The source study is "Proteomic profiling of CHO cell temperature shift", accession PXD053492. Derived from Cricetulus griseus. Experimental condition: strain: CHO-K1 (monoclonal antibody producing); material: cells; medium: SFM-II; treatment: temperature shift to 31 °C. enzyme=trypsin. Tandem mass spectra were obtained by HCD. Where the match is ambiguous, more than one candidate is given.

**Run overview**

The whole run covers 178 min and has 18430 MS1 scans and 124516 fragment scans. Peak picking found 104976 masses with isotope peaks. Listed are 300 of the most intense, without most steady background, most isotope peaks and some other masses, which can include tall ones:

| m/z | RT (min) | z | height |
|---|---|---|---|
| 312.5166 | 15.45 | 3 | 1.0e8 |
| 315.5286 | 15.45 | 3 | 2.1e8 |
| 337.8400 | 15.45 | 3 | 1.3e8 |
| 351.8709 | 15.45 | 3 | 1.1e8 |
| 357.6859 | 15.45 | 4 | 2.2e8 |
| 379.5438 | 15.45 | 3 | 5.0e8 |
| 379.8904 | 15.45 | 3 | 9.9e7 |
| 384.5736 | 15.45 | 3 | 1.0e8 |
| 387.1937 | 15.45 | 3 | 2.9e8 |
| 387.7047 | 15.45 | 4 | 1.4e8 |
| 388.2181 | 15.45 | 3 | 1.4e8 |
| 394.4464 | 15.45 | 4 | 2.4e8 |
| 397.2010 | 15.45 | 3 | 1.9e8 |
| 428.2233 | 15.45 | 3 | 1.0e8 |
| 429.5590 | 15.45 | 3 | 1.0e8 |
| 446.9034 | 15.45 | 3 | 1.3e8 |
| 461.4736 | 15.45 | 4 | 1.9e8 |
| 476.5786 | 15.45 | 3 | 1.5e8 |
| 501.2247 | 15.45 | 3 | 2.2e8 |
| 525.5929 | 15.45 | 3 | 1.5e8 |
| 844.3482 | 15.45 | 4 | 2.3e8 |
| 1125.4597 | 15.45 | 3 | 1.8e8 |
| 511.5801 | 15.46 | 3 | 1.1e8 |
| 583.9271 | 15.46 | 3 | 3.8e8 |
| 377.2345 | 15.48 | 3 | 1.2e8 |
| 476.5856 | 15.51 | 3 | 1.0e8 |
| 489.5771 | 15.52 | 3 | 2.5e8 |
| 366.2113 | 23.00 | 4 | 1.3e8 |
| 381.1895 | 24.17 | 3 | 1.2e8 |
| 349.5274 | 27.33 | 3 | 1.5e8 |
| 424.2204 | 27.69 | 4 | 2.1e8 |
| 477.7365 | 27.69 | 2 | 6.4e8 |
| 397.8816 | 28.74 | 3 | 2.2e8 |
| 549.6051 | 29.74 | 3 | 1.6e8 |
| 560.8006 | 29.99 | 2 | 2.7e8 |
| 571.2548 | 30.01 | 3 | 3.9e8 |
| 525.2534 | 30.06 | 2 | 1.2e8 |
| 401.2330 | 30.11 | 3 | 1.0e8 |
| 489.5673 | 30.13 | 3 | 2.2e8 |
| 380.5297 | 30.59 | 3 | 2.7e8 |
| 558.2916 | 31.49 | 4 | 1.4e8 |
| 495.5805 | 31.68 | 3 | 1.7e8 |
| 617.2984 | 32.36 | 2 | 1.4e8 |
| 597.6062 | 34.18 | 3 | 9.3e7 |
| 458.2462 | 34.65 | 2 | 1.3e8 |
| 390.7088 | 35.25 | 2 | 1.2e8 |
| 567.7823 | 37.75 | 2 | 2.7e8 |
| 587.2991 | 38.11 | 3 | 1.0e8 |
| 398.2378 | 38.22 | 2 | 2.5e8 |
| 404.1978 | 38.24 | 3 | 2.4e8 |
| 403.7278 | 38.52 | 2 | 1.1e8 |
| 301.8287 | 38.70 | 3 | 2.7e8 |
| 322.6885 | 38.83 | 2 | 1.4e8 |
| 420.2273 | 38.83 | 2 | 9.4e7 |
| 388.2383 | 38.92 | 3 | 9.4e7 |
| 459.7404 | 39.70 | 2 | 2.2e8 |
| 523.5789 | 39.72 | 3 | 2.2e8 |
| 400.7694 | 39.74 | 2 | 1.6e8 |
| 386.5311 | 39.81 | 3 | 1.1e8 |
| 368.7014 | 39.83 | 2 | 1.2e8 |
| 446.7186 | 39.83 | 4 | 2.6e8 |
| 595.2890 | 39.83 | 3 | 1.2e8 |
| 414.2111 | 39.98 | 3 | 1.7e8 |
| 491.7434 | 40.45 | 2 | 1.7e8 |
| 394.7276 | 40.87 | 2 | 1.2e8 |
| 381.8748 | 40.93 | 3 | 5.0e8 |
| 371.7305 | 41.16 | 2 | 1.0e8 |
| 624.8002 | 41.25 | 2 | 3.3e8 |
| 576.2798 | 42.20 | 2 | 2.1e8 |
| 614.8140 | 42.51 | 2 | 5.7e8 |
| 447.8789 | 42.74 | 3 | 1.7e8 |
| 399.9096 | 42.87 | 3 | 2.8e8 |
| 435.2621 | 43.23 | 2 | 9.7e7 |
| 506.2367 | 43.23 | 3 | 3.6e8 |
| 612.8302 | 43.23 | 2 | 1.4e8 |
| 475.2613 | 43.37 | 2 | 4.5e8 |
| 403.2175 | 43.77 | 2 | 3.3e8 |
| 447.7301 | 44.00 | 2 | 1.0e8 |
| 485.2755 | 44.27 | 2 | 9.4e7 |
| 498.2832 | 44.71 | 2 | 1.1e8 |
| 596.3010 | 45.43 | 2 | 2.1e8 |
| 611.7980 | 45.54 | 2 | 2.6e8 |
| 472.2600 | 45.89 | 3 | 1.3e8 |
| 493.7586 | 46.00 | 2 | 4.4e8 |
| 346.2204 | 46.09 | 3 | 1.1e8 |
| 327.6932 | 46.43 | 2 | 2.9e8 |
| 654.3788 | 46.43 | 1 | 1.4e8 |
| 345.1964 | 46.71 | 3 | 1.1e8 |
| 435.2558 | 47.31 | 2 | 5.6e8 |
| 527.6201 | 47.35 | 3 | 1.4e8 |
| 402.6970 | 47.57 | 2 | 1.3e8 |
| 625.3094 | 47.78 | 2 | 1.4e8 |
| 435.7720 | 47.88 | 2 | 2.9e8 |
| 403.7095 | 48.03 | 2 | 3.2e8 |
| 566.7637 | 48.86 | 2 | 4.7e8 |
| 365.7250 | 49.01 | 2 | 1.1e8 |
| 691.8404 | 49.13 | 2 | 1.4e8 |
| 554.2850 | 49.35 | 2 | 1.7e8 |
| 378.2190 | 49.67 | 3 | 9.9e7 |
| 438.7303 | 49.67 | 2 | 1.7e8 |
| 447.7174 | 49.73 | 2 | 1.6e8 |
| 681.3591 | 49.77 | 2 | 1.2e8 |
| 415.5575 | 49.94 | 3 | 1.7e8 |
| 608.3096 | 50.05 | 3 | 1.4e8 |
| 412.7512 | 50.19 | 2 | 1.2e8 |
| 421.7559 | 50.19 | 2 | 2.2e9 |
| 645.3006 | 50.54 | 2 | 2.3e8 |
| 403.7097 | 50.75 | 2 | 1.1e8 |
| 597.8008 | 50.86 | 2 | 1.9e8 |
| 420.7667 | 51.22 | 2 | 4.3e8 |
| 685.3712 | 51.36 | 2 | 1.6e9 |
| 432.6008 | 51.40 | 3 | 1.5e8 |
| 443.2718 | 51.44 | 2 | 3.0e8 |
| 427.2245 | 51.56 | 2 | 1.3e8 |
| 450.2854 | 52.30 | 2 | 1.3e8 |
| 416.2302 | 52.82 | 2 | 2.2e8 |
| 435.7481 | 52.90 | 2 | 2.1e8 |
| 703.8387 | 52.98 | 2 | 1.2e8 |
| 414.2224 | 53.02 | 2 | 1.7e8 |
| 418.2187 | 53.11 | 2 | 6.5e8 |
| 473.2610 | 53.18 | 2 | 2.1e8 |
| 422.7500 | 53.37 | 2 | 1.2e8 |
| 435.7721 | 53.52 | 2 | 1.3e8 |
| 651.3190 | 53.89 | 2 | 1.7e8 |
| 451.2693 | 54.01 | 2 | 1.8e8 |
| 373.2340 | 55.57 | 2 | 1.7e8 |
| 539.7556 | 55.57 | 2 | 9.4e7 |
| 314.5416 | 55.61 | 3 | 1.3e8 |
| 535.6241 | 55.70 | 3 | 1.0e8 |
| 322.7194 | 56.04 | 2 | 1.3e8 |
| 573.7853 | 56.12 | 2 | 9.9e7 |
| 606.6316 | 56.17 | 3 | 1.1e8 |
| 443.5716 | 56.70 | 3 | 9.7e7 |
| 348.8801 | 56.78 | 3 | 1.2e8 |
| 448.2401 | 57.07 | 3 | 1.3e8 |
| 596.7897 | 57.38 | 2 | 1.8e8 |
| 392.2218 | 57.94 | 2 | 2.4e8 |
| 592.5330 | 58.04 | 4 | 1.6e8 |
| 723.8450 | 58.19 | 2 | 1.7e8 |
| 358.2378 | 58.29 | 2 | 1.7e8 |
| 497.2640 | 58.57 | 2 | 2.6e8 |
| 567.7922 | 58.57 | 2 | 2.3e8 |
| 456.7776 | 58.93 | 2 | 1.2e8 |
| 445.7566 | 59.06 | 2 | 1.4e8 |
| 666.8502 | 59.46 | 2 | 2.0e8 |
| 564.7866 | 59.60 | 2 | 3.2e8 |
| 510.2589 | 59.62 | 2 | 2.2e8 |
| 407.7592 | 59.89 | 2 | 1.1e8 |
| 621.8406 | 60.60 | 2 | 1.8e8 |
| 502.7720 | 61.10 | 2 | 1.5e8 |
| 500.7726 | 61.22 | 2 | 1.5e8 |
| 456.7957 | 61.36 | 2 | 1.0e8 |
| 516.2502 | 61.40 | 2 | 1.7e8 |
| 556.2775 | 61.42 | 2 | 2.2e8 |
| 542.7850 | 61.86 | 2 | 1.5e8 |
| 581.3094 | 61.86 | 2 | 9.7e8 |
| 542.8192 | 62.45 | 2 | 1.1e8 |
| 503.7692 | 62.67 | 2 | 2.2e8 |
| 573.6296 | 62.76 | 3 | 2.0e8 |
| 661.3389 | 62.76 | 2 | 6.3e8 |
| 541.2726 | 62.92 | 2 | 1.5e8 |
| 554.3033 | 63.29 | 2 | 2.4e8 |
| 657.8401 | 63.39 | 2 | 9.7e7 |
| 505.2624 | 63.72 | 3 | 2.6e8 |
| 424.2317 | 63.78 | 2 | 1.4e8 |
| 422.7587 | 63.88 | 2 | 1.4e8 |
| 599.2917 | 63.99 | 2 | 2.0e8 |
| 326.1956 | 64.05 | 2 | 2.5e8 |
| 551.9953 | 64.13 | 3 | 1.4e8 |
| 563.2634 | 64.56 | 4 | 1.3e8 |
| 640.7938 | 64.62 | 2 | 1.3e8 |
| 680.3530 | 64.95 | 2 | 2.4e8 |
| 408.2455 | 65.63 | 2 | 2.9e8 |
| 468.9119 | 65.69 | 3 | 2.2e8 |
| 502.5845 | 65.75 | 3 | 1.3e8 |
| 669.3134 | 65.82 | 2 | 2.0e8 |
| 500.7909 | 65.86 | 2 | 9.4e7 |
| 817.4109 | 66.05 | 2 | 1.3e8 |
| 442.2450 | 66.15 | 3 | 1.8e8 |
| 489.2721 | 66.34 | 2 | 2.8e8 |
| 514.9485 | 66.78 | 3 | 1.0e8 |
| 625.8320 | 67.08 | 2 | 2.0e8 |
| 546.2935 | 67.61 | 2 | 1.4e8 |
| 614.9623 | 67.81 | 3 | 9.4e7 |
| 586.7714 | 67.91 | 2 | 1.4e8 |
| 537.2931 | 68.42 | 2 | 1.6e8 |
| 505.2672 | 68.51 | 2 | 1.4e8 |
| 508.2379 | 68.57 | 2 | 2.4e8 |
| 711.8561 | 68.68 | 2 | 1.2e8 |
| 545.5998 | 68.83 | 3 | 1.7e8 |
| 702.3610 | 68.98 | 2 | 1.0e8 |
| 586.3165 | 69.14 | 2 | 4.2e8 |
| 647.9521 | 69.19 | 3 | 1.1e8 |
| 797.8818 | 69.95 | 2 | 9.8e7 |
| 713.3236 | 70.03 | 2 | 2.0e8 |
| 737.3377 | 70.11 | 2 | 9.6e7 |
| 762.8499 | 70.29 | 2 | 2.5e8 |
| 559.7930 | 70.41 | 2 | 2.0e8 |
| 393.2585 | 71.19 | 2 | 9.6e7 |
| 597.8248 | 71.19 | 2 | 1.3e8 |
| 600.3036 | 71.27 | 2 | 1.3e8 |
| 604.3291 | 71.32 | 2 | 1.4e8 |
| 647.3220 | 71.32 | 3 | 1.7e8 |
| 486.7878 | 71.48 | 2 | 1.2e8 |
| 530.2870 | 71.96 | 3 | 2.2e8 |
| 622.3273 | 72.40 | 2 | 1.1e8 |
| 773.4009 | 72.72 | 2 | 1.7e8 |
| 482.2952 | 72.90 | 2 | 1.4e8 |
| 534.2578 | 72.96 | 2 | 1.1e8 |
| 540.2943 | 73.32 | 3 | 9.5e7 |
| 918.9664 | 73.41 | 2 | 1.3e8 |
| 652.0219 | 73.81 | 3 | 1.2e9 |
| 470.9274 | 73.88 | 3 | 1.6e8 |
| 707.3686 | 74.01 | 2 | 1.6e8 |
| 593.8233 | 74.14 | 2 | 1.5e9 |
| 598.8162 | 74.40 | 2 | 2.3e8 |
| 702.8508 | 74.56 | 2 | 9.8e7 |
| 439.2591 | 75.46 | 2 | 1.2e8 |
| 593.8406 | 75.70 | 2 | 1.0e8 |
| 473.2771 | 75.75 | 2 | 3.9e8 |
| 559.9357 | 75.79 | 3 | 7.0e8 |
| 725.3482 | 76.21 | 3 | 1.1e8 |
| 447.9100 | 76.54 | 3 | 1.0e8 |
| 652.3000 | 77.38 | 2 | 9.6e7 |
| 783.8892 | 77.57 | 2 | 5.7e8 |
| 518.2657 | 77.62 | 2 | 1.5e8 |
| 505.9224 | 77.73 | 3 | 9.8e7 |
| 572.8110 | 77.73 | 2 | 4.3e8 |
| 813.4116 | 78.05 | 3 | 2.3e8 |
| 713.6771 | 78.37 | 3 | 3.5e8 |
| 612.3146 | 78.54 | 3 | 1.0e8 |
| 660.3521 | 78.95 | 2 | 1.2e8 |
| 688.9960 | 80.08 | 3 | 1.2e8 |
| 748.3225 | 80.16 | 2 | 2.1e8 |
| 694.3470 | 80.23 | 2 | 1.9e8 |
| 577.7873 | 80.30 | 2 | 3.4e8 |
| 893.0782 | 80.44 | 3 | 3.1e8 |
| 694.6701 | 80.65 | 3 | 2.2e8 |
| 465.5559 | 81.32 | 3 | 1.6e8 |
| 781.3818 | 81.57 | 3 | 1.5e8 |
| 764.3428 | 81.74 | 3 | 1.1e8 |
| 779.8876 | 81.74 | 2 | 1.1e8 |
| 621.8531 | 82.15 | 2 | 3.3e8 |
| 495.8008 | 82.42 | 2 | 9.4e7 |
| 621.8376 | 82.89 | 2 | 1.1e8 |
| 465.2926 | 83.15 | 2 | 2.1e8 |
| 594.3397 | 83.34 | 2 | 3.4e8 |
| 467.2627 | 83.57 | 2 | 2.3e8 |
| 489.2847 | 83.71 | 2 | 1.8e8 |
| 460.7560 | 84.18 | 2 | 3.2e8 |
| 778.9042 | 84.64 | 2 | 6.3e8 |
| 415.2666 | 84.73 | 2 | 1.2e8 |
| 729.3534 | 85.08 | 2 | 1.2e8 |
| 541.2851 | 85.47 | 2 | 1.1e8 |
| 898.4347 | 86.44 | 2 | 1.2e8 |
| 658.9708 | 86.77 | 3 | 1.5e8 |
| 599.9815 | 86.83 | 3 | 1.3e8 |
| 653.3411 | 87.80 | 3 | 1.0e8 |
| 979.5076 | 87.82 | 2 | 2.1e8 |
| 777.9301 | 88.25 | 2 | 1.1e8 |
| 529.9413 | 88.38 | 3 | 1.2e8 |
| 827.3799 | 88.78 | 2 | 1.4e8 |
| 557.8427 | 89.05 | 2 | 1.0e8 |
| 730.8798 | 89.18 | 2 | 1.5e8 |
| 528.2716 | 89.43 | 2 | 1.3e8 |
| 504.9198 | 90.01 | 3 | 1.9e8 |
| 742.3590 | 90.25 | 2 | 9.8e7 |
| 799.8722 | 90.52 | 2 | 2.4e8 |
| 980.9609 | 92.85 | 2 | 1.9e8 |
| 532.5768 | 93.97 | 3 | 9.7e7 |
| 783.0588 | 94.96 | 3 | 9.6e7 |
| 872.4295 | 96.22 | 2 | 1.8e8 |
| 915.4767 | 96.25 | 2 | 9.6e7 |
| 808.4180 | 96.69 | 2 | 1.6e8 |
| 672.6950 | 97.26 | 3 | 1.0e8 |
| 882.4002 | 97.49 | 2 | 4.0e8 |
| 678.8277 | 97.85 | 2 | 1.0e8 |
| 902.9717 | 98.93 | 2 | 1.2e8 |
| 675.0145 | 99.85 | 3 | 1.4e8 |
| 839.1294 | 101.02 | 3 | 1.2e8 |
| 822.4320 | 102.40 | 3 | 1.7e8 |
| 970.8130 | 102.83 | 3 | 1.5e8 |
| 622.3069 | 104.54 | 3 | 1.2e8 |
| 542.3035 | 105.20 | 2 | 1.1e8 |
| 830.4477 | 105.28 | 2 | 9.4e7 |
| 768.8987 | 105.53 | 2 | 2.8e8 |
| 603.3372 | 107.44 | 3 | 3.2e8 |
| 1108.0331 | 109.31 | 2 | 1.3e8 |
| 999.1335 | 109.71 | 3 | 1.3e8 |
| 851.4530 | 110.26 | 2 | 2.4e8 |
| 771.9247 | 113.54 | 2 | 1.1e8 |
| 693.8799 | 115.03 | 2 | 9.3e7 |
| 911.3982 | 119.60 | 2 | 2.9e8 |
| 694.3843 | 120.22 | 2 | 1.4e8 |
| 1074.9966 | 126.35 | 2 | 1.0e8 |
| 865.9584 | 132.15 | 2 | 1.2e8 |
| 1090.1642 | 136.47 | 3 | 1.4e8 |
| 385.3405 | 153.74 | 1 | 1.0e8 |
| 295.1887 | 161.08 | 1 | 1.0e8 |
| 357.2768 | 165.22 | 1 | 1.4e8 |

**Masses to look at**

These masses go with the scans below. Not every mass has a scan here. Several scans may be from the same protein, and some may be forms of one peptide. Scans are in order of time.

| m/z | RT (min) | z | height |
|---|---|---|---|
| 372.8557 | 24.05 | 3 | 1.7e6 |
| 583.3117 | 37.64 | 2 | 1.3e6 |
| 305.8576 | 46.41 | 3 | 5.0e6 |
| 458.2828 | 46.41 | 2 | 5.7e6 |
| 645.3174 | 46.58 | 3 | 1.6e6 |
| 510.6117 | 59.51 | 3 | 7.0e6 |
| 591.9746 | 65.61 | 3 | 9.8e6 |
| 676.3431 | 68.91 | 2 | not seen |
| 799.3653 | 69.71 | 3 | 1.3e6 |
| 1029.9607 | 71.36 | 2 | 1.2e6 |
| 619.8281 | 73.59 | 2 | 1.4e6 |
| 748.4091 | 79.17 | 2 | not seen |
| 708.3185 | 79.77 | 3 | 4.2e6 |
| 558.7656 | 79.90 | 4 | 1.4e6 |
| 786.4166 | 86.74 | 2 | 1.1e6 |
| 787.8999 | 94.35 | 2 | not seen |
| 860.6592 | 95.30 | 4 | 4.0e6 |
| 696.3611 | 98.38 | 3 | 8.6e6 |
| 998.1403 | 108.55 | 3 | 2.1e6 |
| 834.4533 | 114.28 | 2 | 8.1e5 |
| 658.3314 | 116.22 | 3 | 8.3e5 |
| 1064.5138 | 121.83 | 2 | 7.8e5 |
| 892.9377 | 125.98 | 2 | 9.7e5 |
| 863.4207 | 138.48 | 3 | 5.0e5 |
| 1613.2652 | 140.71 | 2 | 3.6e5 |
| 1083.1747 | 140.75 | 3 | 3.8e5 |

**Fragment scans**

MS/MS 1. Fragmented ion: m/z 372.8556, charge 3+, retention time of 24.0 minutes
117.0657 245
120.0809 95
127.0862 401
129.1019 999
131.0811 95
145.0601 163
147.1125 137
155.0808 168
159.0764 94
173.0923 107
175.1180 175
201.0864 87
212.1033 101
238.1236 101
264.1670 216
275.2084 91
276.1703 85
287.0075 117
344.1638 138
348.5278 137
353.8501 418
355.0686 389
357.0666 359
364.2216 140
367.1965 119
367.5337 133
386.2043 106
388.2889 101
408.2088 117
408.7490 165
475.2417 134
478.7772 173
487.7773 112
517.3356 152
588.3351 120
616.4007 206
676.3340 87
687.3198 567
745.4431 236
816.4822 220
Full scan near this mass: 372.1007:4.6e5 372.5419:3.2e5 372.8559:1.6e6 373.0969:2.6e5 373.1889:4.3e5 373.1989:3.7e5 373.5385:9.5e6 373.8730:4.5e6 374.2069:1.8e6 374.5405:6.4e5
Matched peaks: F immonium 120.0809, a2 127.0862, b2 155.0808, y1 175.1180, y3^2 238.1236, y5^2 344.1638, y8^3 353.8501, y6^2 408.2088, y3 475.2417, y5 687.3198
Shortlist:
1. GPFKPDHYR | 99%
Source protein: Adenosylhomocysteinase (Ahcy, G3HAN8)

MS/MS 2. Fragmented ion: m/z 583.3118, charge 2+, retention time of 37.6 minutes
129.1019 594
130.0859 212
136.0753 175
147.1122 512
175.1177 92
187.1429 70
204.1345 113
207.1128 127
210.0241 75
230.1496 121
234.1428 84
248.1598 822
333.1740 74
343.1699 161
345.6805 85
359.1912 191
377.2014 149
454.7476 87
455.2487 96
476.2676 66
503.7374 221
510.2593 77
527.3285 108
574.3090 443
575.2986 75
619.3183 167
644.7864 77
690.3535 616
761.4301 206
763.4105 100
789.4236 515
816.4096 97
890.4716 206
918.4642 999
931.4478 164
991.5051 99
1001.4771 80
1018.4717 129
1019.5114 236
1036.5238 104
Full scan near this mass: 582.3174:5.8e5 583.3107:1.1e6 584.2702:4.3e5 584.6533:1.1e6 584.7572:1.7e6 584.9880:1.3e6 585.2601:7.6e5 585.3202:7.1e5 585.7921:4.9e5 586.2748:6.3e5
Matched peaks: y1-18 129.1019, y1-17 130.0859, Y immonium 136.0753, y1 147.1122, y2-18 230.1496, y2 248.1598, b3 343.1699, b6^2 345.6805, y3-18 359.1912, y3 377.2014, y4 476.2676, b9^2 510.2593, p-18^2 574.3090, b5 619.3183, b6 690.3535, a7 761.4301, b7 789.4236, a8 890.4716, b8 918.4642, y9-18 991.5051, b9 1019.5114
Shortlist:
1. RADLYAVETK | 99%
Source protein: Omega-amidase NIT2 (Nit2, G3HMN4)

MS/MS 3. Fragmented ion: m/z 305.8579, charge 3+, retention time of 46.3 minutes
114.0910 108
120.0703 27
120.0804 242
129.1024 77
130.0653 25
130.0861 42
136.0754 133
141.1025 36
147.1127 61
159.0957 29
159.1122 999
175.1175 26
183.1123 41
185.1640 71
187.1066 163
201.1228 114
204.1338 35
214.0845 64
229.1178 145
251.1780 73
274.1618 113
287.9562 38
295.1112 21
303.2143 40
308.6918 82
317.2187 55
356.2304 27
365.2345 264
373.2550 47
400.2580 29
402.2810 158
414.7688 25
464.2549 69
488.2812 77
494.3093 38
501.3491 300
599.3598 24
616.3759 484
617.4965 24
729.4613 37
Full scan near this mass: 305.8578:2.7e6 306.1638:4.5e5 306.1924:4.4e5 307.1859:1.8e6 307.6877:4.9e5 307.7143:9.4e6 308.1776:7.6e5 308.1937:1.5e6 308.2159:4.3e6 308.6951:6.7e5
Matched peaks: y1-18 129.1024, y1-17 130.0861, y1 147.1127, a2 159.1122, b2 187.1066, int. LD-28 201.1228, int. LD 229.1178, y4^2 251.1780, y2 303.2143, y5^2 308.6918, y6-18^2 356.2304, y6^2 365.2345, y3 402.2810, y7^2 414.7688, y4 501.3491, y5 616.3759, y6 729.4613
Shortlist:
1. SVLDVVRK | 99%
Source protein: Tubulin beta-5 chain (TUBB5, P69893)

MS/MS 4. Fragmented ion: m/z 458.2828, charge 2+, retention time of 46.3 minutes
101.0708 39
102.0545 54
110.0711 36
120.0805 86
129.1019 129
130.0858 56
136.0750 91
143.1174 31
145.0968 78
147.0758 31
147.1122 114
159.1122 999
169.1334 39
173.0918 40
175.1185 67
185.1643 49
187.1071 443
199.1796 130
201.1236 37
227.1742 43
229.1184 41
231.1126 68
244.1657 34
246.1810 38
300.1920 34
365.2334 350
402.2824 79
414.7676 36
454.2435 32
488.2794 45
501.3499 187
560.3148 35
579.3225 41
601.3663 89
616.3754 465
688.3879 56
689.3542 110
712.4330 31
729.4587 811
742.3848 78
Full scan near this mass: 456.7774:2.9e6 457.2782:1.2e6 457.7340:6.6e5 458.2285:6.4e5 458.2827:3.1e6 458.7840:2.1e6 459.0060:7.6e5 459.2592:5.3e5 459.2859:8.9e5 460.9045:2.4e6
The same neutral mass as scan 3, in a different charge state and at about the same time. Recurring here: that scan's b2, y1, y3, y4, y5, y6, y6^2 and y7^2.
Matched peaks: y1-18 129.1019, y1-17 130.0858, y1 147.1122, a2 159.1122, b2 187.1071, int. LD-28 201.1236, int. LD 229.1184, b3 300.1920, y6^2 365.2334, y3 402.2824, y7^2 414.7676, y4 501.3499, y5 616.3754, y6-17 712.4330, y6 729.4587
Shortlist:
1. SVLDVVRK | 99%
Source protein: Tubulin beta-5 chain (TUBB5, P69893)

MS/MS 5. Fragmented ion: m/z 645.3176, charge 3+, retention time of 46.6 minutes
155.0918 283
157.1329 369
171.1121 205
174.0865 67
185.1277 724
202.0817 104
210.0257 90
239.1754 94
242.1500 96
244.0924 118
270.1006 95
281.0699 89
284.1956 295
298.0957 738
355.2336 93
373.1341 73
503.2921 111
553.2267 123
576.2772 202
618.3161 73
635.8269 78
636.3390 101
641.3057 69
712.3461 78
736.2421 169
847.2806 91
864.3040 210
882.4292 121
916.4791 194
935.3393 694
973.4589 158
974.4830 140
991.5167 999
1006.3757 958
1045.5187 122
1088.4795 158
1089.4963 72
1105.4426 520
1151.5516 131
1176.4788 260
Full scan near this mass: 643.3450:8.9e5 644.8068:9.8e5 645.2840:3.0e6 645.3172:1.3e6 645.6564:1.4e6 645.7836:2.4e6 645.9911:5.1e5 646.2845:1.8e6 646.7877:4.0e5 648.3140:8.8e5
Matched peaks: b2 171.1121, y5 618.3161, y16^2 882.4292, y9 974.4830, y10 1045.5187
Shortlist:
1. AVDNQVYVATASPARDEK | 60%
2. other | 40%
Source protein: Omega-amidase NIT2 (Nit2, G3HMN4), if the peptide is right
Probably mixed in: NSDGGFATYETK (2+), giving b2 202.0817, y5 641.3057, y6 712.3461, y9 973.4589, y10 1088.4795

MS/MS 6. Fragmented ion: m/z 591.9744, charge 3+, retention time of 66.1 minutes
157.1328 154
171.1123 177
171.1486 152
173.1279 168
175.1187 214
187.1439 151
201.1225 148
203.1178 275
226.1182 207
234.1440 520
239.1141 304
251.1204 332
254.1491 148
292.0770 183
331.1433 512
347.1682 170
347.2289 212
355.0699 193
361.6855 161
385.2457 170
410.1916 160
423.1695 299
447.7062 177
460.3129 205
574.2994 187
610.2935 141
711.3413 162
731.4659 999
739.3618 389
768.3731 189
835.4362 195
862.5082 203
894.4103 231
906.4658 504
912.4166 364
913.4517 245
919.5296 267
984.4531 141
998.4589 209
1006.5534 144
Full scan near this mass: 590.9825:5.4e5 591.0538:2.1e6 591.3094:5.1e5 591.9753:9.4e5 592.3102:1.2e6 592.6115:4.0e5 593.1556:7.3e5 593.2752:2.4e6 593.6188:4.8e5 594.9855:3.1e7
Matched peaks: int. LG 171.1123, int. SL-28 173.1279, int. SL 201.1225, y2 234.1440, b2 239.1141, b8-18^2 347.1682, y3 347.2289, int. GTLL 385.2457, b11-18^2 447.7062, y4 460.3129, y12-17^2 574.2994, b7 610.2935, b8 711.3413, y7 731.4659, y8 862.5082, b11-18 894.4103, b11 912.4166, y9 919.5296, y10 1006.5534
Shortlist:
1. THSLGGGTGSGMGTLLISK | 99%
Source protein: Tubulin beta-5 chain (TUBB5, P69893)

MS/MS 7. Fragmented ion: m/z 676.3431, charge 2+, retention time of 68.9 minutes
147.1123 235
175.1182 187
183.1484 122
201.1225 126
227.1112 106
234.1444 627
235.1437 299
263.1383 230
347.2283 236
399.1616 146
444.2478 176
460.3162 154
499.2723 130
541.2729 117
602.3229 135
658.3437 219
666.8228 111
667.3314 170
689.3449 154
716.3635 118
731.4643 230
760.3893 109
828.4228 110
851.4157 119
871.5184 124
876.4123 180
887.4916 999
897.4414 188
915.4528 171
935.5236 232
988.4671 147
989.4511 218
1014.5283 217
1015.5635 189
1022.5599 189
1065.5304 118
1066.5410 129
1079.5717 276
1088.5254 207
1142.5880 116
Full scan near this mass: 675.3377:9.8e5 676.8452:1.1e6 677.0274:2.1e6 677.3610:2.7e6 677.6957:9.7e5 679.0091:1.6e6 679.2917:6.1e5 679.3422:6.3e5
Compared with scan 6, the neutral mass is about 422.23 Da lighter. Shared peaks include that scan's y2, y3, y4 and y7.
Matched peaks: y1 147.1123, y2 234.1444, y3 347.2283, b6-18 399.1616, y4 460.3162, y7 731.4643, y9-64 871.5184, y9 935.5236, y10 1022.5599, y11 1079.5717
Shortlist:
1. GGGTGSGM[Oxidation]GTLLISK | 99%
Source protein: Tubulin beta-5 chain (TUBB5, P69893)

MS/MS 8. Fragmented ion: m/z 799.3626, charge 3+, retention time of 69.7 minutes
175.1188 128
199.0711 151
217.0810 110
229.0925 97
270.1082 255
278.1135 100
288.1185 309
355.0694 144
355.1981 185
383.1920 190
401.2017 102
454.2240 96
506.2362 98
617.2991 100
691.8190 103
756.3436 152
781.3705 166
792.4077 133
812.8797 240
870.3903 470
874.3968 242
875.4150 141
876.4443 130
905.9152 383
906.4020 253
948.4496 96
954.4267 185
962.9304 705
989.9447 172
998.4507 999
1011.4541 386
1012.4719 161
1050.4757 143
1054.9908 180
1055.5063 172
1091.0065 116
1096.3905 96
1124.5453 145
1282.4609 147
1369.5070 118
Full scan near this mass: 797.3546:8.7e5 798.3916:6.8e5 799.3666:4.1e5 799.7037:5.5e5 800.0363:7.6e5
Matched peaks: y1 175.1188, b2-18 199.0711, b2 217.0810, b3-18 270.1082, b3 288.1185, b4-18 383.1920, b4 401.2017, b5-18 454.2240, y8^2 506.2362, y5 617.2991, y11^2 691.8190, y12^2 756.3436, y13^2 812.8797, y14^2 870.3903, y7 874.3968, y15^2 905.9152, b17^2 954.4267, y16^2 962.9304, y17-17^2 989.9447, y17^2 998.4507, y8 1011.4541, y18^2 1054.9908, y9 1124.5453
Shortlist:
1. ESALANADLEEEIHQEQGQER | 99%
Source protein: RNA-binding protein 34 (Rbm34, A0A9J7GYA2)

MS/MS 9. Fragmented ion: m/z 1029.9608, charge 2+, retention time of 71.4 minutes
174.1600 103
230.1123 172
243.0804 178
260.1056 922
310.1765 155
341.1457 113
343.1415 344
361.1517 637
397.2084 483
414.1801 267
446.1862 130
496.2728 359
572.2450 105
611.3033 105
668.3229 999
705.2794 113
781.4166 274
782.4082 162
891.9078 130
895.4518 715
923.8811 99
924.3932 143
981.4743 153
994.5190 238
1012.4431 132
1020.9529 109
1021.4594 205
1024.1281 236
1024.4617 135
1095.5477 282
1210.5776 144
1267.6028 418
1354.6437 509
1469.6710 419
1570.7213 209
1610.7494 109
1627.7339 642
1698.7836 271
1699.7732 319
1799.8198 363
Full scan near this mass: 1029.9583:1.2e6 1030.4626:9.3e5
Matched peaks: int. QT 230.1123, b2-17 243.0804, b2 260.1056, y2 310.1765, b3-18 343.1415, b3 361.1517, y3 397.2084, b4-18 414.1801, y4 496.2728, b6-18 572.2450, y5 611.3033, y6 668.3229, b7 705.2794, y7 781.4166, y18-17^2 891.9078, y8 895.4518, y9 994.5190, p-18^2 1020.9529, p-17^2 1021.4594, y10 1095.5477, y11 1210.5776, y12 1267.6028, y13 1354.6437, y14 1469.6710, y15 1570.7213, y16 1627.7339, y17 1698.7836, y17 iso1 1699.7732, y18 1799.8198
Shortlist:
1. MQTAGTDSGDTVNIGDVSYK | 99%
Source protein: von Willebrand factor A domain-containing protein 8 (Vwa8, G3HGT4)

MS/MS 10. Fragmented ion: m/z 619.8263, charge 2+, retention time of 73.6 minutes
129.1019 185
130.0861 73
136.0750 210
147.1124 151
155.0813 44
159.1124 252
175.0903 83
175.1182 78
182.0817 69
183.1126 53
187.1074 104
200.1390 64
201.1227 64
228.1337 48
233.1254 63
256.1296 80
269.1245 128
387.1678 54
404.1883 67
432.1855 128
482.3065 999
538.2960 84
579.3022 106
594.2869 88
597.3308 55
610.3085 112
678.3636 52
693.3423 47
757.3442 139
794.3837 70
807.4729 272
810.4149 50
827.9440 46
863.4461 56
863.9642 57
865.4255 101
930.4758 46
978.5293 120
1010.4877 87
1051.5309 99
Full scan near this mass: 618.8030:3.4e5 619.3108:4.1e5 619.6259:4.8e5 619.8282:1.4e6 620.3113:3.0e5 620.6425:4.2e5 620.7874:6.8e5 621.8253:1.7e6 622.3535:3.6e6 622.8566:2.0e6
Matched peaks: Y immonium 136.0750, int. PG 155.0813, y1 175.1182, a2 233.1254, int. PGN 269.1245, a4 404.1883, b4 432.1855, y4 482.3065, y10^2 538.2960, int. PGNPLD 594.2869, y5 597.3308, b7 757.3442, y7 807.4729, y9 978.5293
Shortlist:
1. YPGNPLDPPLR | 99%
Source protein: von Willebrand factor A domain-containing protein 8 (Vwa8, G3HGT4)

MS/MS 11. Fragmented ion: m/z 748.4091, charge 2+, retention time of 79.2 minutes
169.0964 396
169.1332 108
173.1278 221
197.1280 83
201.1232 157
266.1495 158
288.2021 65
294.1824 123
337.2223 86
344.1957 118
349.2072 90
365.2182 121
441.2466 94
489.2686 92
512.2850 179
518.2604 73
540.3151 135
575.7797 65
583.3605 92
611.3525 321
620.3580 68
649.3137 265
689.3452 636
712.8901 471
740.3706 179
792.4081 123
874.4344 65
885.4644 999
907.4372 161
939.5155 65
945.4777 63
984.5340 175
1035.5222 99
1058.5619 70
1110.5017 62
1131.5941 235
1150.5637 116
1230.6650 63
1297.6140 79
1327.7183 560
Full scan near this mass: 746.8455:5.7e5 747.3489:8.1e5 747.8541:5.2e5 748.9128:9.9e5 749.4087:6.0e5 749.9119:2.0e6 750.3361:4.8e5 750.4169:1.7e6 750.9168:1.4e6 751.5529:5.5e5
Matched peaks: b2 169.0964, int. PV-28 169.1332, int. PV 197.1280, b3 266.1495, int. PPV 294.1824, a4 337.2223, int. PVF 344.1957, b4 365.2182, int. PPVF 441.2466, b5 512.2850, int. PPVFV 540.3151, a6 583.3605, b6 611.3525, y6 689.3452, y13^2 712.8901, y8 885.4644, y9 984.5340, y10 1131.5941, y11 1230.6650, y12 1327.7183
Shortlist:
1. APPVFVPVPQETSK | 99%
Source protein: RNA-binding protein 34 (Rbm34, A0A9J7GYA2)

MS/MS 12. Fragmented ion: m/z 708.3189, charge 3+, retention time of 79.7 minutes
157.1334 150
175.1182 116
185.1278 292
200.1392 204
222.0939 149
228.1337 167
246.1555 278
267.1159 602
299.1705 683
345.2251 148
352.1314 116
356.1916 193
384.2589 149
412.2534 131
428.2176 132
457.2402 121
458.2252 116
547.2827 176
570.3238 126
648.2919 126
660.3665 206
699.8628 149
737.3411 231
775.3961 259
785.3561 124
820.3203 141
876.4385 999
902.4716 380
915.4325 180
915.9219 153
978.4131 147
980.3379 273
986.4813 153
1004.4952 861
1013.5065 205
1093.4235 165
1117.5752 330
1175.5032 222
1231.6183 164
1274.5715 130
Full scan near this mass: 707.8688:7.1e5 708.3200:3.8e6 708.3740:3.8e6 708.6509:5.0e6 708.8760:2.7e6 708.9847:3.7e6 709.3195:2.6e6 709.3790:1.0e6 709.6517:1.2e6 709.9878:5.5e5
Matched peaks: y3 356.1916, y4 457.2402, b4 458.2252, y5 570.3238, b7 820.3203, y8 902.4716, b8 980.3379, y9-17 1013.5065, b9 1093.4235
Shortlist:
1. KEAESC[Carbamidomethyl]DC[Carbamidomethyl]LQGFQLTHSL | 90%
Source protein: Tubulin beta-5 chain (TUBB5, P69893)

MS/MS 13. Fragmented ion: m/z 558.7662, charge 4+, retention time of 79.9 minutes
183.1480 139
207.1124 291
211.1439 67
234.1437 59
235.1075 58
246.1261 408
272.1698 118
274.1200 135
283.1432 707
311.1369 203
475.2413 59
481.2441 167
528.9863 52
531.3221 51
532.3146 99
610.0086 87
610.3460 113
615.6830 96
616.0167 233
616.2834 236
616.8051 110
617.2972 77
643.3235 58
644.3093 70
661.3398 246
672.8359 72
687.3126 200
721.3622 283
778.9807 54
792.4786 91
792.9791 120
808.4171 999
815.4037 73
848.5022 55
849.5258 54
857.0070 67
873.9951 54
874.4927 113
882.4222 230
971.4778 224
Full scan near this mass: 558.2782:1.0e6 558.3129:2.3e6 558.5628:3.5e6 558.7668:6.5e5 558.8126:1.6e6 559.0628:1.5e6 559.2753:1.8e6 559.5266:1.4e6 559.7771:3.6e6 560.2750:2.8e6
Matched peaks: a3 283.1432, b3 311.1369, y3 475.2413, y12^3 481.2441, b6 644.3093, y11^2 672.8359, y5 687.3126, y12^2 721.3622, y6 815.4037
Shortlist:
1. [Gln->pyro-Glu]-QAQYLGM[Oxidation]PIDGPFKPDHYR | 90%
Source protein: Adenosylhomocysteinase (Ahcy, G3HAN8)

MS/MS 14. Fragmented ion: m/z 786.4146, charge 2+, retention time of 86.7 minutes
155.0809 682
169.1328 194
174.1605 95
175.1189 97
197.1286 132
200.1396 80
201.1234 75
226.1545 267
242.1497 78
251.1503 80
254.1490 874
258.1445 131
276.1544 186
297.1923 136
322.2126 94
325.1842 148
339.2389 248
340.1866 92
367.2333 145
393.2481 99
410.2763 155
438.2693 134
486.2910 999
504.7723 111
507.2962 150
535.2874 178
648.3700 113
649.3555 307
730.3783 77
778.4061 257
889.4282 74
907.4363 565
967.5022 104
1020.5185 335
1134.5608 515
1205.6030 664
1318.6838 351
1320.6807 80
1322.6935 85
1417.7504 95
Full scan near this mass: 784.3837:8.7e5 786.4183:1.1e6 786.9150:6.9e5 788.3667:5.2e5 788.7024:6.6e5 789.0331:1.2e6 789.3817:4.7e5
Matched peaks: b2 155.0809, int. PV-28 169.1328, int. PV 197.1286, a3 226.1545, b3 254.1490, y2-18 258.1445, y2 276.1544, a4 339.2389, int. PIE 340.1866, b4 367.2333, a5 410.2763, b5 438.2693, y4 486.2910, b6-17 535.2874, b7-17 648.3700, y5 649.3555, y7-18 889.4282, y7 907.4363, y8 1020.5185, y9 1134.5608, y10 1205.6030, y11 1318.6838, y12 1417.7504
Shortlist:
1. GPVLANIEEYPIEK | 99%
Source protein: von Willebrand factor A domain-containing protein 8 (Vwa8, G3HGT4)

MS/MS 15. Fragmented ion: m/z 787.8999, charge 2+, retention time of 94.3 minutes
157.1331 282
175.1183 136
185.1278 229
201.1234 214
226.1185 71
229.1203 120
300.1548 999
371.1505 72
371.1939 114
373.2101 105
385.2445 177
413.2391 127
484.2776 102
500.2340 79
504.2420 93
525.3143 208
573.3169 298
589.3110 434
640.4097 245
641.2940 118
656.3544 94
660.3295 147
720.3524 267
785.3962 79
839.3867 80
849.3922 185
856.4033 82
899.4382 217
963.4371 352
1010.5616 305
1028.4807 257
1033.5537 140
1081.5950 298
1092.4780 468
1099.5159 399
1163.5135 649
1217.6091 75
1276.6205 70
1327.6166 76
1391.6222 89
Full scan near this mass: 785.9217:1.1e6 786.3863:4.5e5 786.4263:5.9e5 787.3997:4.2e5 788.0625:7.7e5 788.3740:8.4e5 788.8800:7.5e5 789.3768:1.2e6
Matched peaks: a2 157.1331, y1 175.1183, b2 185.1278, b3 300.1548, a4 385.2445, b4 413.2391, b5 484.2776, y5-64 525.3143, y5 589.3110, y6-64 656.3544, y6 720.3524, y7-64 785.3962, y7 849.3922, y8-64 899.4382, y8 963.4371
Shortlist:
1. ALDIAKNEMPGLM[Oxidation]R | 70%
2. ALDIAKNEM[Oxidation]PGLMR | 30%
Source protein: a variant or close relative of Adenosylhomocysteinase (Ahcy, G3HAN8)

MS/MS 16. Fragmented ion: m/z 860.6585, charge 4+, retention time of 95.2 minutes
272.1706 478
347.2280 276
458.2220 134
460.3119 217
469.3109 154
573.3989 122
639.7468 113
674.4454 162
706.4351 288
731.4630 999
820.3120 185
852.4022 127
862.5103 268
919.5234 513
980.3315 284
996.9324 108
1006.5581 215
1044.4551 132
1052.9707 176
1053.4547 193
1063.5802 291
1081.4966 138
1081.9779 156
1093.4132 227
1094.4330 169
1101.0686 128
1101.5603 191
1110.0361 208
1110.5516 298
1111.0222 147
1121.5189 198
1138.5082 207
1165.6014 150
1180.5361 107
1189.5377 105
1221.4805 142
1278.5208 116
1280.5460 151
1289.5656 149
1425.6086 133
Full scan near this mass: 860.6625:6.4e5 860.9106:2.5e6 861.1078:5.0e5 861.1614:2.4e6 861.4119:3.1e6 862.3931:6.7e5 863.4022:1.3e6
Compared with scan 12, the neutral mass is about 1316.67 Da heavier. The peaks in common include scan 12's b4, b7, b8 and b9.
Matched peaks: y3 347.2280, b4 458.2220, y4 460.3119, y5 573.3989, b11^2 639.7468, y6 674.4454, y7 731.4630, b7 820.3120, y8 862.5103, y9 919.5234, b8 980.3315, y10 1006.5581, b18-17^2 1044.4551, b18^2 1052.9707, y11 1063.5802, b19^2 1081.4966, b9 1093.4132, y23-18^2 1101.0686, y23-17^2 1101.5603, b21^2 1138.5082, y24-17^2 1165.6014, b22-17^2 1180.5361, b10 1221.4805, b11 1278.5208, b25-18^2 1280.5460, b25^2 1289.5656, b28-17^2 1425.6086
Shortlist:
1. KEAESC[Carbamidomethyl]DC[Carbamidomethyl]LQGFQLTHSLGGGTGSGMGTLLISK | 99%
Source protein: Tubulin beta-5 chain (TUBB5, P69893)

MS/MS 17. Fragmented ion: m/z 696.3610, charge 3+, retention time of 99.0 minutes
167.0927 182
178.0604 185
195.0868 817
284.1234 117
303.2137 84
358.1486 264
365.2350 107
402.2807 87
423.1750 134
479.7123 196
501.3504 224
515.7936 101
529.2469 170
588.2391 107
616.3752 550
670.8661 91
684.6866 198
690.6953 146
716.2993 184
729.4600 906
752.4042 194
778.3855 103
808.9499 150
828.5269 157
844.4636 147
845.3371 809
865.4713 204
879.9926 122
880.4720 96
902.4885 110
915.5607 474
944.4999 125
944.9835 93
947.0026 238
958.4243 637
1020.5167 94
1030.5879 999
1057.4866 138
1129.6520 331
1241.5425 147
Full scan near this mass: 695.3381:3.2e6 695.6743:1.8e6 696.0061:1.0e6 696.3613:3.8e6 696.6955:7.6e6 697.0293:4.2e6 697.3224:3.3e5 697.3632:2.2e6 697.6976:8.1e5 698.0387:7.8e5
Against scan 3, this peptide measures about 1171.51 Da heavier. The peaks in common include that scan's y2, y3, y4, y5, y6 and y6^2.
Matched peaks: a2 167.0927, b2 195.0868, y2 303.2137, b3 358.1486, y6^2 365.2350, y3 402.2807, b8^2 423.1750, b9^2 479.7123, y4 501.3504, y9^2 515.7936, b10^2 529.2469, b5 588.2391, y5 616.3752, p-17^3 690.6953, b7 716.2993, y6 729.4600, y7 828.5269, b8 845.3371, y16^2 865.4713, y8 915.5607, y17^2 947.0026, b9 958.4243, y9 1030.5879, b10 1057.4866, y10 1129.6520, b12-18 1241.5425
Shortlist:
1. GHYTEGAELVDSVLDVVRK | 99%
Source protein: Tubulin beta-5 chain (TUBB5, P69893)

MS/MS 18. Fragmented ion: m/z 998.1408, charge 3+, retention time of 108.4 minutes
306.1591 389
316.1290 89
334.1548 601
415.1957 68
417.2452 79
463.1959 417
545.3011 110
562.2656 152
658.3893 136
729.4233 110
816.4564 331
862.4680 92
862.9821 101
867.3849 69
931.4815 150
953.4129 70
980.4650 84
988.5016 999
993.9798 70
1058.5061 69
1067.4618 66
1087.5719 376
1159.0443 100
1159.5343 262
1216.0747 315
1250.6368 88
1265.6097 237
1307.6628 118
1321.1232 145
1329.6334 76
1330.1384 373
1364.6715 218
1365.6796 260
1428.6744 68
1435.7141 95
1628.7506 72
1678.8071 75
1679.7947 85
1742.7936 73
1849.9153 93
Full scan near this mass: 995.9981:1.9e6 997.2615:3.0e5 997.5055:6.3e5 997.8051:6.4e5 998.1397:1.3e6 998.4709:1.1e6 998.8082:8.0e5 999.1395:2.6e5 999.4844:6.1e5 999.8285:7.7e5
Matched peaks: a2 306.1591, int. WE 316.1290, b2 334.1548, int. WEV 415.1957, y3 417.2452, b3 463.1959, y4 545.3011, b4 562.2656, y5 658.3893, y6 729.4233, y7 816.4564, y8 931.4815, b17^2 953.4129, y9 988.5016, y19^2 993.9798, y20^2 1058.5061, y10 1087.5719, y22^2 1159.5343, y23^2 1216.0747, y11 1250.6368, y24^2 1265.6097, y12 1307.6628, y25-18^2 1321.1232, y25^2 1330.1384, y13 1364.6715, y13 iso1 1365.6796, y14 1435.7141, b14 1628.7506, y16 1679.7947, b16 1742.7936, y18 1849.9153
Shortlist:
1. FWEVISDEHGIDQ[Deamidated]AGGYVGDSALQLER | 85%
2. other | 15%
Source protein: a variant or close relative of Tubulin beta-5 chain (TUBB5, P69893)

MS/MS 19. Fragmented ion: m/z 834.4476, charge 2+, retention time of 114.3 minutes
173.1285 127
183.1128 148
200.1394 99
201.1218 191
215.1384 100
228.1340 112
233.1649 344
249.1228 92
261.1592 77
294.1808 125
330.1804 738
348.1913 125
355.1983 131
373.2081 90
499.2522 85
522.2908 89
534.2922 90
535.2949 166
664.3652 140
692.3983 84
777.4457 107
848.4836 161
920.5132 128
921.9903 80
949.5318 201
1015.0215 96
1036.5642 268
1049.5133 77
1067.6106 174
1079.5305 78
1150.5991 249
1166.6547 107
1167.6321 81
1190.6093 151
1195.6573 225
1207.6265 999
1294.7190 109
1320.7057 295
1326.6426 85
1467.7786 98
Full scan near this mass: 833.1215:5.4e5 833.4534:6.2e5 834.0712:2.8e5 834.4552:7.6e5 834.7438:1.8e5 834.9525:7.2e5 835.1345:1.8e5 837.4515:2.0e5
Matched peaks: a2 173.1285, b2-18 183.1128, b2 201.1218, int. FI-28 233.1649, int. TF 249.1228, int. FI 261.1592, y2 294.1808, b3-18 330.1804, b3 348.1913, int. STAI 373.2081, y5 664.3652, y6 777.4457, y7 848.4836, y8 949.5318, y9 1036.5642, y10 1150.5991, y11-17 1190.6093, y11 1207.6265, y12 1320.7057, y13 1467.7786
Shortlist:
1. VTFIGNSTAIQELFK | 99%
Source protein: Tubulin beta-5 chain (TUBB5, P69893)

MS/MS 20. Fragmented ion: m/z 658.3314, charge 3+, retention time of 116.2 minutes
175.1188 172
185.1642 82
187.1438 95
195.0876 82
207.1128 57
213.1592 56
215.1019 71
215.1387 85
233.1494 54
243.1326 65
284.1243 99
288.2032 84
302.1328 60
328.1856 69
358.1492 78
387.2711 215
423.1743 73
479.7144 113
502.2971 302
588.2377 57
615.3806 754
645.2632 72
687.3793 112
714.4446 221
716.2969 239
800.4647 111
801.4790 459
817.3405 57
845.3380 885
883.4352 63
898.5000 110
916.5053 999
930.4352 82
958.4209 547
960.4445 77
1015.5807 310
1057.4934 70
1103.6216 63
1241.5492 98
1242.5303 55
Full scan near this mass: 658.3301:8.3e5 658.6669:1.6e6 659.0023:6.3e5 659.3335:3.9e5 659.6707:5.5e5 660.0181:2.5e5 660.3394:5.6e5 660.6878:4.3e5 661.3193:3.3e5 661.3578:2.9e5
Matched peaks: y1 175.1188, int. LV-28 185.1642, b2 195.0876, int. LV 213.1592, int. VD 215.1019, int. EL-28 215.1387, int. EL 243.1326, int. VDS-18 284.1243, y2 288.2032, int. VDS 302.1328, int. LVD 328.1856, b3 358.1492, y3 387.2711, b8^2 423.1743, b9^2 479.7144, y4 502.2971, b5 588.2377, y5 615.3806, b6 645.2632, y6 714.4446, b7 716.2969, y7 801.4790, a8 817.3405, b8 845.3380, y8-18 898.5000, y8 916.5053, a9 930.4352, b9 958.4209, y9 1015.5807, b10 1057.4934, b12-18 1241.5492
Shortlist:
1. GHYTEGAELVDSVLDVIR | 99%
Source protein: a variant or close relative of Tubulin beta-5 chain (TUBB5, P69893)

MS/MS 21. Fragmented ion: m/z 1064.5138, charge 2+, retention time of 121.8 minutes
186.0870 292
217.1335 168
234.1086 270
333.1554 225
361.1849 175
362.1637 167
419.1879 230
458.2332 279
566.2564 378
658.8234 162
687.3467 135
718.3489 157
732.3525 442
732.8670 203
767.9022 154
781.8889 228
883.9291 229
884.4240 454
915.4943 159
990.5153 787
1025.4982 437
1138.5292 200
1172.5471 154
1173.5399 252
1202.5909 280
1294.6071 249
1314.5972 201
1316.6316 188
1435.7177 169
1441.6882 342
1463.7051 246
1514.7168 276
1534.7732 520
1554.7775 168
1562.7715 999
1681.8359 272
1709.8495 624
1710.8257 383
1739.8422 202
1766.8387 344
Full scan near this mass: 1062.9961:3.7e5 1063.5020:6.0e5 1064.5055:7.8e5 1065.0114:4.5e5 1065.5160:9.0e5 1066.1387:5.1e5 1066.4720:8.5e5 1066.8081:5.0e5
Matched peaks: int. GQ 186.0870, y3 234.1086, int. FGQ 333.1554, int. NFV 361.1849, y4 362.1637, y5 419.1879, y6 566.2564, b12^2 658.8234, b7 687.3467, b13^2 732.3525, b14^2 781.8889, b16^2 883.9291, b16^2 iso1 884.4240, b9 990.5153, y11 1138.5292, b11 1202.5909, y12 1294.6071, b12 1316.6316, a13 1435.7177, y13 1441.6882, b13 1463.7051, a14 1534.7732, y14 1554.7775, b14 1562.7715, a15 1681.8359, b15 1709.8495, y16 1739.8422, b16 1766.8387
Shortlist:
1. SGPFGQIFRPDNFVFGQSGA | 99%
Source protein: Tubulin beta-5 chain (TUBB5, P69893)

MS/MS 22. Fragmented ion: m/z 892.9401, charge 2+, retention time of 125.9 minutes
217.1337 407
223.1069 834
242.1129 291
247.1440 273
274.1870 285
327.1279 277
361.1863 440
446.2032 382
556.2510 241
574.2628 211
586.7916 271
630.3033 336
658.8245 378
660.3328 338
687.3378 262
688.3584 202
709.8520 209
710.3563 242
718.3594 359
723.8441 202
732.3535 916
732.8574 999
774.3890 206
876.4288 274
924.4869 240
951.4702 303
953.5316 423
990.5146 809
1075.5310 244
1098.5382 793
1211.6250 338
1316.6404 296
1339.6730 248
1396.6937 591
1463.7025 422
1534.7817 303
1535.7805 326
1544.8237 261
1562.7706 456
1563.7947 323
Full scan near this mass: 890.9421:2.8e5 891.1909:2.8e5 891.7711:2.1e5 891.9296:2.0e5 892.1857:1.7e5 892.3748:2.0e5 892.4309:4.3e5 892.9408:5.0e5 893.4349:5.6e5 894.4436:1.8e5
Against scan 21, the neutral mass is about 343.15 Da lighter. Shared peaks include that scan's b7, b9, b12, b12^2, b13, b13^2 and b14. Shifted by that mass: scan 21's y6 to 223.1069 (y2 here), y12 to 951.4702 (y8 here), y13 to 1098.5382 (y9 here), y14 to 1211.6250 (y10 here), y16 to 1396.6937 (y12 here).
Matched peaks: y2 223.1069, b3 242.1129, int. FV 247.1440, int. PDN 327.1279, int. NFV 361.1863, b5 446.2032, b6-18 556.2510, b6 574.2628, b12^2 658.8245, b7 687.3378, b13-17^2 723.8441, b13^2 732.3535, b13^2 iso1 732.8574, y8 951.4702, b9 990.5146, y9 1098.5382, y10 1211.6250, b12 1316.6404, y11 1339.6730, y12 1396.6937, b13 1463.7025, a14 1534.7817, a14 iso1 1535.7805, b14 1562.7706
Shortlist:
1. SGPFGQIFRPDNFVFG | 99%
Source protein: Tubulin beta-5 chain (TUBB5, P69893)

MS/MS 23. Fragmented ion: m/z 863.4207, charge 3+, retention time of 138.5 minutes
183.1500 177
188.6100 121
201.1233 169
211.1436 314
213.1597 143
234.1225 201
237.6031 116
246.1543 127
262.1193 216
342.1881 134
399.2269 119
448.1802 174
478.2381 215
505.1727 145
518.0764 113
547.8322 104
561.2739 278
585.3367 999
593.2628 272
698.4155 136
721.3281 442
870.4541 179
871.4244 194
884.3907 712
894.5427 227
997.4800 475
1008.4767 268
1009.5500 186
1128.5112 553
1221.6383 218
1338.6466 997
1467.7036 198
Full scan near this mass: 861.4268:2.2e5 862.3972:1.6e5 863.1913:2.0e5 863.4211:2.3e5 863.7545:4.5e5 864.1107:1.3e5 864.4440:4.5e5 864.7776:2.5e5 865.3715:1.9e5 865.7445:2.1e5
Matched peaks: int. PI-28 183.1500, int. PI 211.1436, a2 234.1225, y2 246.1543, b2 262.1193, b4 448.1802, y4 478.2381, b5 561.2739, y5 593.2628, y6 721.3281, y7 884.3907, y8 997.4800, b9 1008.4767, y9 1128.5112, y11 1338.6466, y12 1467.7036
Shortlist:
1. NFADILGYNIEPIMLYQDMTAR | 99%
Source protein: von Willebrand factor A domain-containing protein 8 (Vwa8, G3HGT4)

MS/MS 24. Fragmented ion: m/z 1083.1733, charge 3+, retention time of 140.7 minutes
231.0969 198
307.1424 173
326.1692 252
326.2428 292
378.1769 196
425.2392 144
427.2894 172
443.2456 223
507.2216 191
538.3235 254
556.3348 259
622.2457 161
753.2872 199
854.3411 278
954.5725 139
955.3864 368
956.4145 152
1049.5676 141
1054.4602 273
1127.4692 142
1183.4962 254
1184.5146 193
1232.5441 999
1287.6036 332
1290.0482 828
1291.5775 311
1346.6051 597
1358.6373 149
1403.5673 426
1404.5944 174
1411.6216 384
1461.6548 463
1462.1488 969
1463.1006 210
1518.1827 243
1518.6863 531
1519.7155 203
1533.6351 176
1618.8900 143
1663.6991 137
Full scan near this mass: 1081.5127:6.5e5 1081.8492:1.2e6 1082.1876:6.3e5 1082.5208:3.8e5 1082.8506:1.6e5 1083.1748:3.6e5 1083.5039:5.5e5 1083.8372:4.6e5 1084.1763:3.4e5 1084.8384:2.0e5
Matched peaks: int. TE 231.0969, y2 307.1424, int. IDP 326.1692, b3 326.2428, y3 378.1769, b4 427.2894, y4 507.2216, b5-18 538.3235, b5 556.3348, y5 622.2457, y6 753.2872, y7 854.3411, y8 955.3864, y9 1054.4602, y20^2 1127.4692, y10 1183.4962, y22^2 1232.5441, y23^2 1290.0482, y24^2 1346.6051, y12 1403.5673, y26^2 1461.6548, y26^2 iso1 1462.1488, y27^2 1518.1827, y27^2 iso1 1518.6863
Shortlist:
1. VIITEIDPINALQAAMEGYEVTTMDEAC[Carbamidomethyl]K + a sodium ion in place of a proton (+21.982 Da) (site open) | 90%
Source protein: Adenosylhomocysteinase (Ahcy, G3HAN8)

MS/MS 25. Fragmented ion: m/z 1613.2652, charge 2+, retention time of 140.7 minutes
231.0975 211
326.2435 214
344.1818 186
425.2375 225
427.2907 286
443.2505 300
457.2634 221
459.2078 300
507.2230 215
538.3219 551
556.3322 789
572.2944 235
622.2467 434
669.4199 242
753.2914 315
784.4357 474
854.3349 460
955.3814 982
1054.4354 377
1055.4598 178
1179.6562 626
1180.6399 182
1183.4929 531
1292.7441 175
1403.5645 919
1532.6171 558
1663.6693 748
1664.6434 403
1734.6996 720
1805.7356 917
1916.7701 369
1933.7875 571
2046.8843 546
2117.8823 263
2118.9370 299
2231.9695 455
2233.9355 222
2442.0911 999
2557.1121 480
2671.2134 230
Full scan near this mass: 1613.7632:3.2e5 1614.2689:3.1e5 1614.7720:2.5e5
Compared with scan 24, the neutral mass is about 21.98 Da lighter. The peaks in common include that scan's b5, y4, y5, y6, y7, y8, y10 and y12.
Matched peaks: int. TE 231.0975, b3 326.2435, int. ITE 344.1818, b4 427.2907, int. IITE 457.2634, int. TEID 459.2078, y4 507.2230, b5-18 538.3219, b5 556.3322, y5 622.2467, b6 669.4199, y6 753.2914, b7 784.4357, y7 854.3349, y8 955.3814, b11 1179.6562, y10 1183.4929, b12 1292.7441, y12 1403.5645, y13 1532.6171, y14 1663.6693, y15 1734.6996, y16 1805.7356, y17-17 1916.7701, y17 1933.7875, y18 2046.8843, y20 2231.9695, y22 2442.0911, y23 2557.1121
Shortlist:
1. VIITEIDPINALQAAMEGYEVTTMDEAC[Carbamidomethyl]K | 99%
Source protein: Adenosylhomocysteinase (Ahcy, G3HAN8)

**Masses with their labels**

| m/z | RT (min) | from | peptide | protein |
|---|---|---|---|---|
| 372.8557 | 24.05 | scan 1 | GPFKPDHYR | Ahcy |
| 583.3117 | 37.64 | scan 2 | RADLYAVETK | Nit2 |
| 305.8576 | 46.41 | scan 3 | SVLDVVRK | TUBB5 |
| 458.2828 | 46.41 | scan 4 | SVLDVVRK | TUBB5 |
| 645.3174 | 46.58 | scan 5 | AVDNQVYVATASPARDEK (uncertain) | Nit2, if the peptide is right |
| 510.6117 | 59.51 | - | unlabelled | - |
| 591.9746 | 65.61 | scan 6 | THSLGGGTGSGMGTLLISK | TUBB5 |
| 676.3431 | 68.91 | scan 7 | GGGTGSGM[Oxidation]GTLLISK | TUBB5 |
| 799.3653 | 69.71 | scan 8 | ESALANADLEEEIHQEQGQER | Rbm34 |
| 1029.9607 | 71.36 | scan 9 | MQTAGTDSGDTVNIGDVSYK | Vwa8 |
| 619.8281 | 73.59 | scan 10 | YPGNPLDPPLR | Vwa8 |
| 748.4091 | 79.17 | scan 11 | APPVFVPVPQETSK | Rbm34 |
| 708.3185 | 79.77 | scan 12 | KEAESC[Carbamidomethyl]DC[Carbamidomethyl]LQGFQLTHSL | TUBB5 |
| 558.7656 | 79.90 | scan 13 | [Gln->pyro-Glu]-QAQYLGM[Oxidation]PIDGPFKPDHYR | Ahcy |
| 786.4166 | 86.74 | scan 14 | GPVLANIEEYPIEK | Vwa8 |
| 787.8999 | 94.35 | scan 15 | ALDIAKNEMPGLM[Oxidation]R (site uncertain) | a variant or close relative of Ahcy |
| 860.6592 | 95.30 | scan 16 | KEAESC[Carbamidomethyl]DC[Carbamidomethyl]LQGFQLTHSLGGGTGSGMGTLLISK | TUBB5 |
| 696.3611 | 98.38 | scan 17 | GHYTEGAELVDSVLDVVRK | TUBB5 |
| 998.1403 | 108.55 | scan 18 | FWEVISDEHGIDQ[Deamidated]AGGYVGDSALQLER | a variant or close relative of TUBB5 |
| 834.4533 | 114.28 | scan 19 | VTFIGNSTAIQELFK | TUBB5 |
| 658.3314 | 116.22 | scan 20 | GHYTEGAELVDSVLDVIR | a variant or close relative of TUBB5 |
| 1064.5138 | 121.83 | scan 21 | SGPFGQIFRPDNFVFGQSGA | TUBB5 |
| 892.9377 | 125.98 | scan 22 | SGPFGQIFRPDNFVFG | TUBB5 |
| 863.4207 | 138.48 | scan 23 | NFADILGYNIEPIMLYQDMTAR | Vwa8 |
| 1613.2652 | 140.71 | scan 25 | VIITEIDPINALQAAMEGYEVTTMDEAC[Carbamidomethyl]K | Ahcy |
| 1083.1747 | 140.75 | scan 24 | VIITEIDPINALQAAMEGYEVTTMDEAC[Carbamidomethyl]K, carrying a sodium ion in place of a proton (+21.982 Da) at an undetermined site | Ahcy |

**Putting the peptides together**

- Scans 1, 13, 15, 24 and 25: 4 peptides of Adenosylhomocysteinase (Ahcy, G3HAN8) or of its close relatives.
- Scans 3, 4, 6, 7, 12, 16, 17, 18, 19, 20, 21 and 22: 11 peptides of Tubulin beta-5 chain (TUBB5, P69893) or of its close relatives.
- Scans 8 and 11: 2 peptides of RNA-binding protein 34 (Rbm34, A0A9J7GYA2). These scans cover residues 65-78 and 121-141 of its 425 residues.
- Scans 9, 10, 14 and 23: 4 peptides of von Willebrand factor A domain-containing protein 8 (Vwa8, G3HGT4). These scans cover residues 46-65, 247-257, 458-479 and 1075-1088 of its 1905 residues.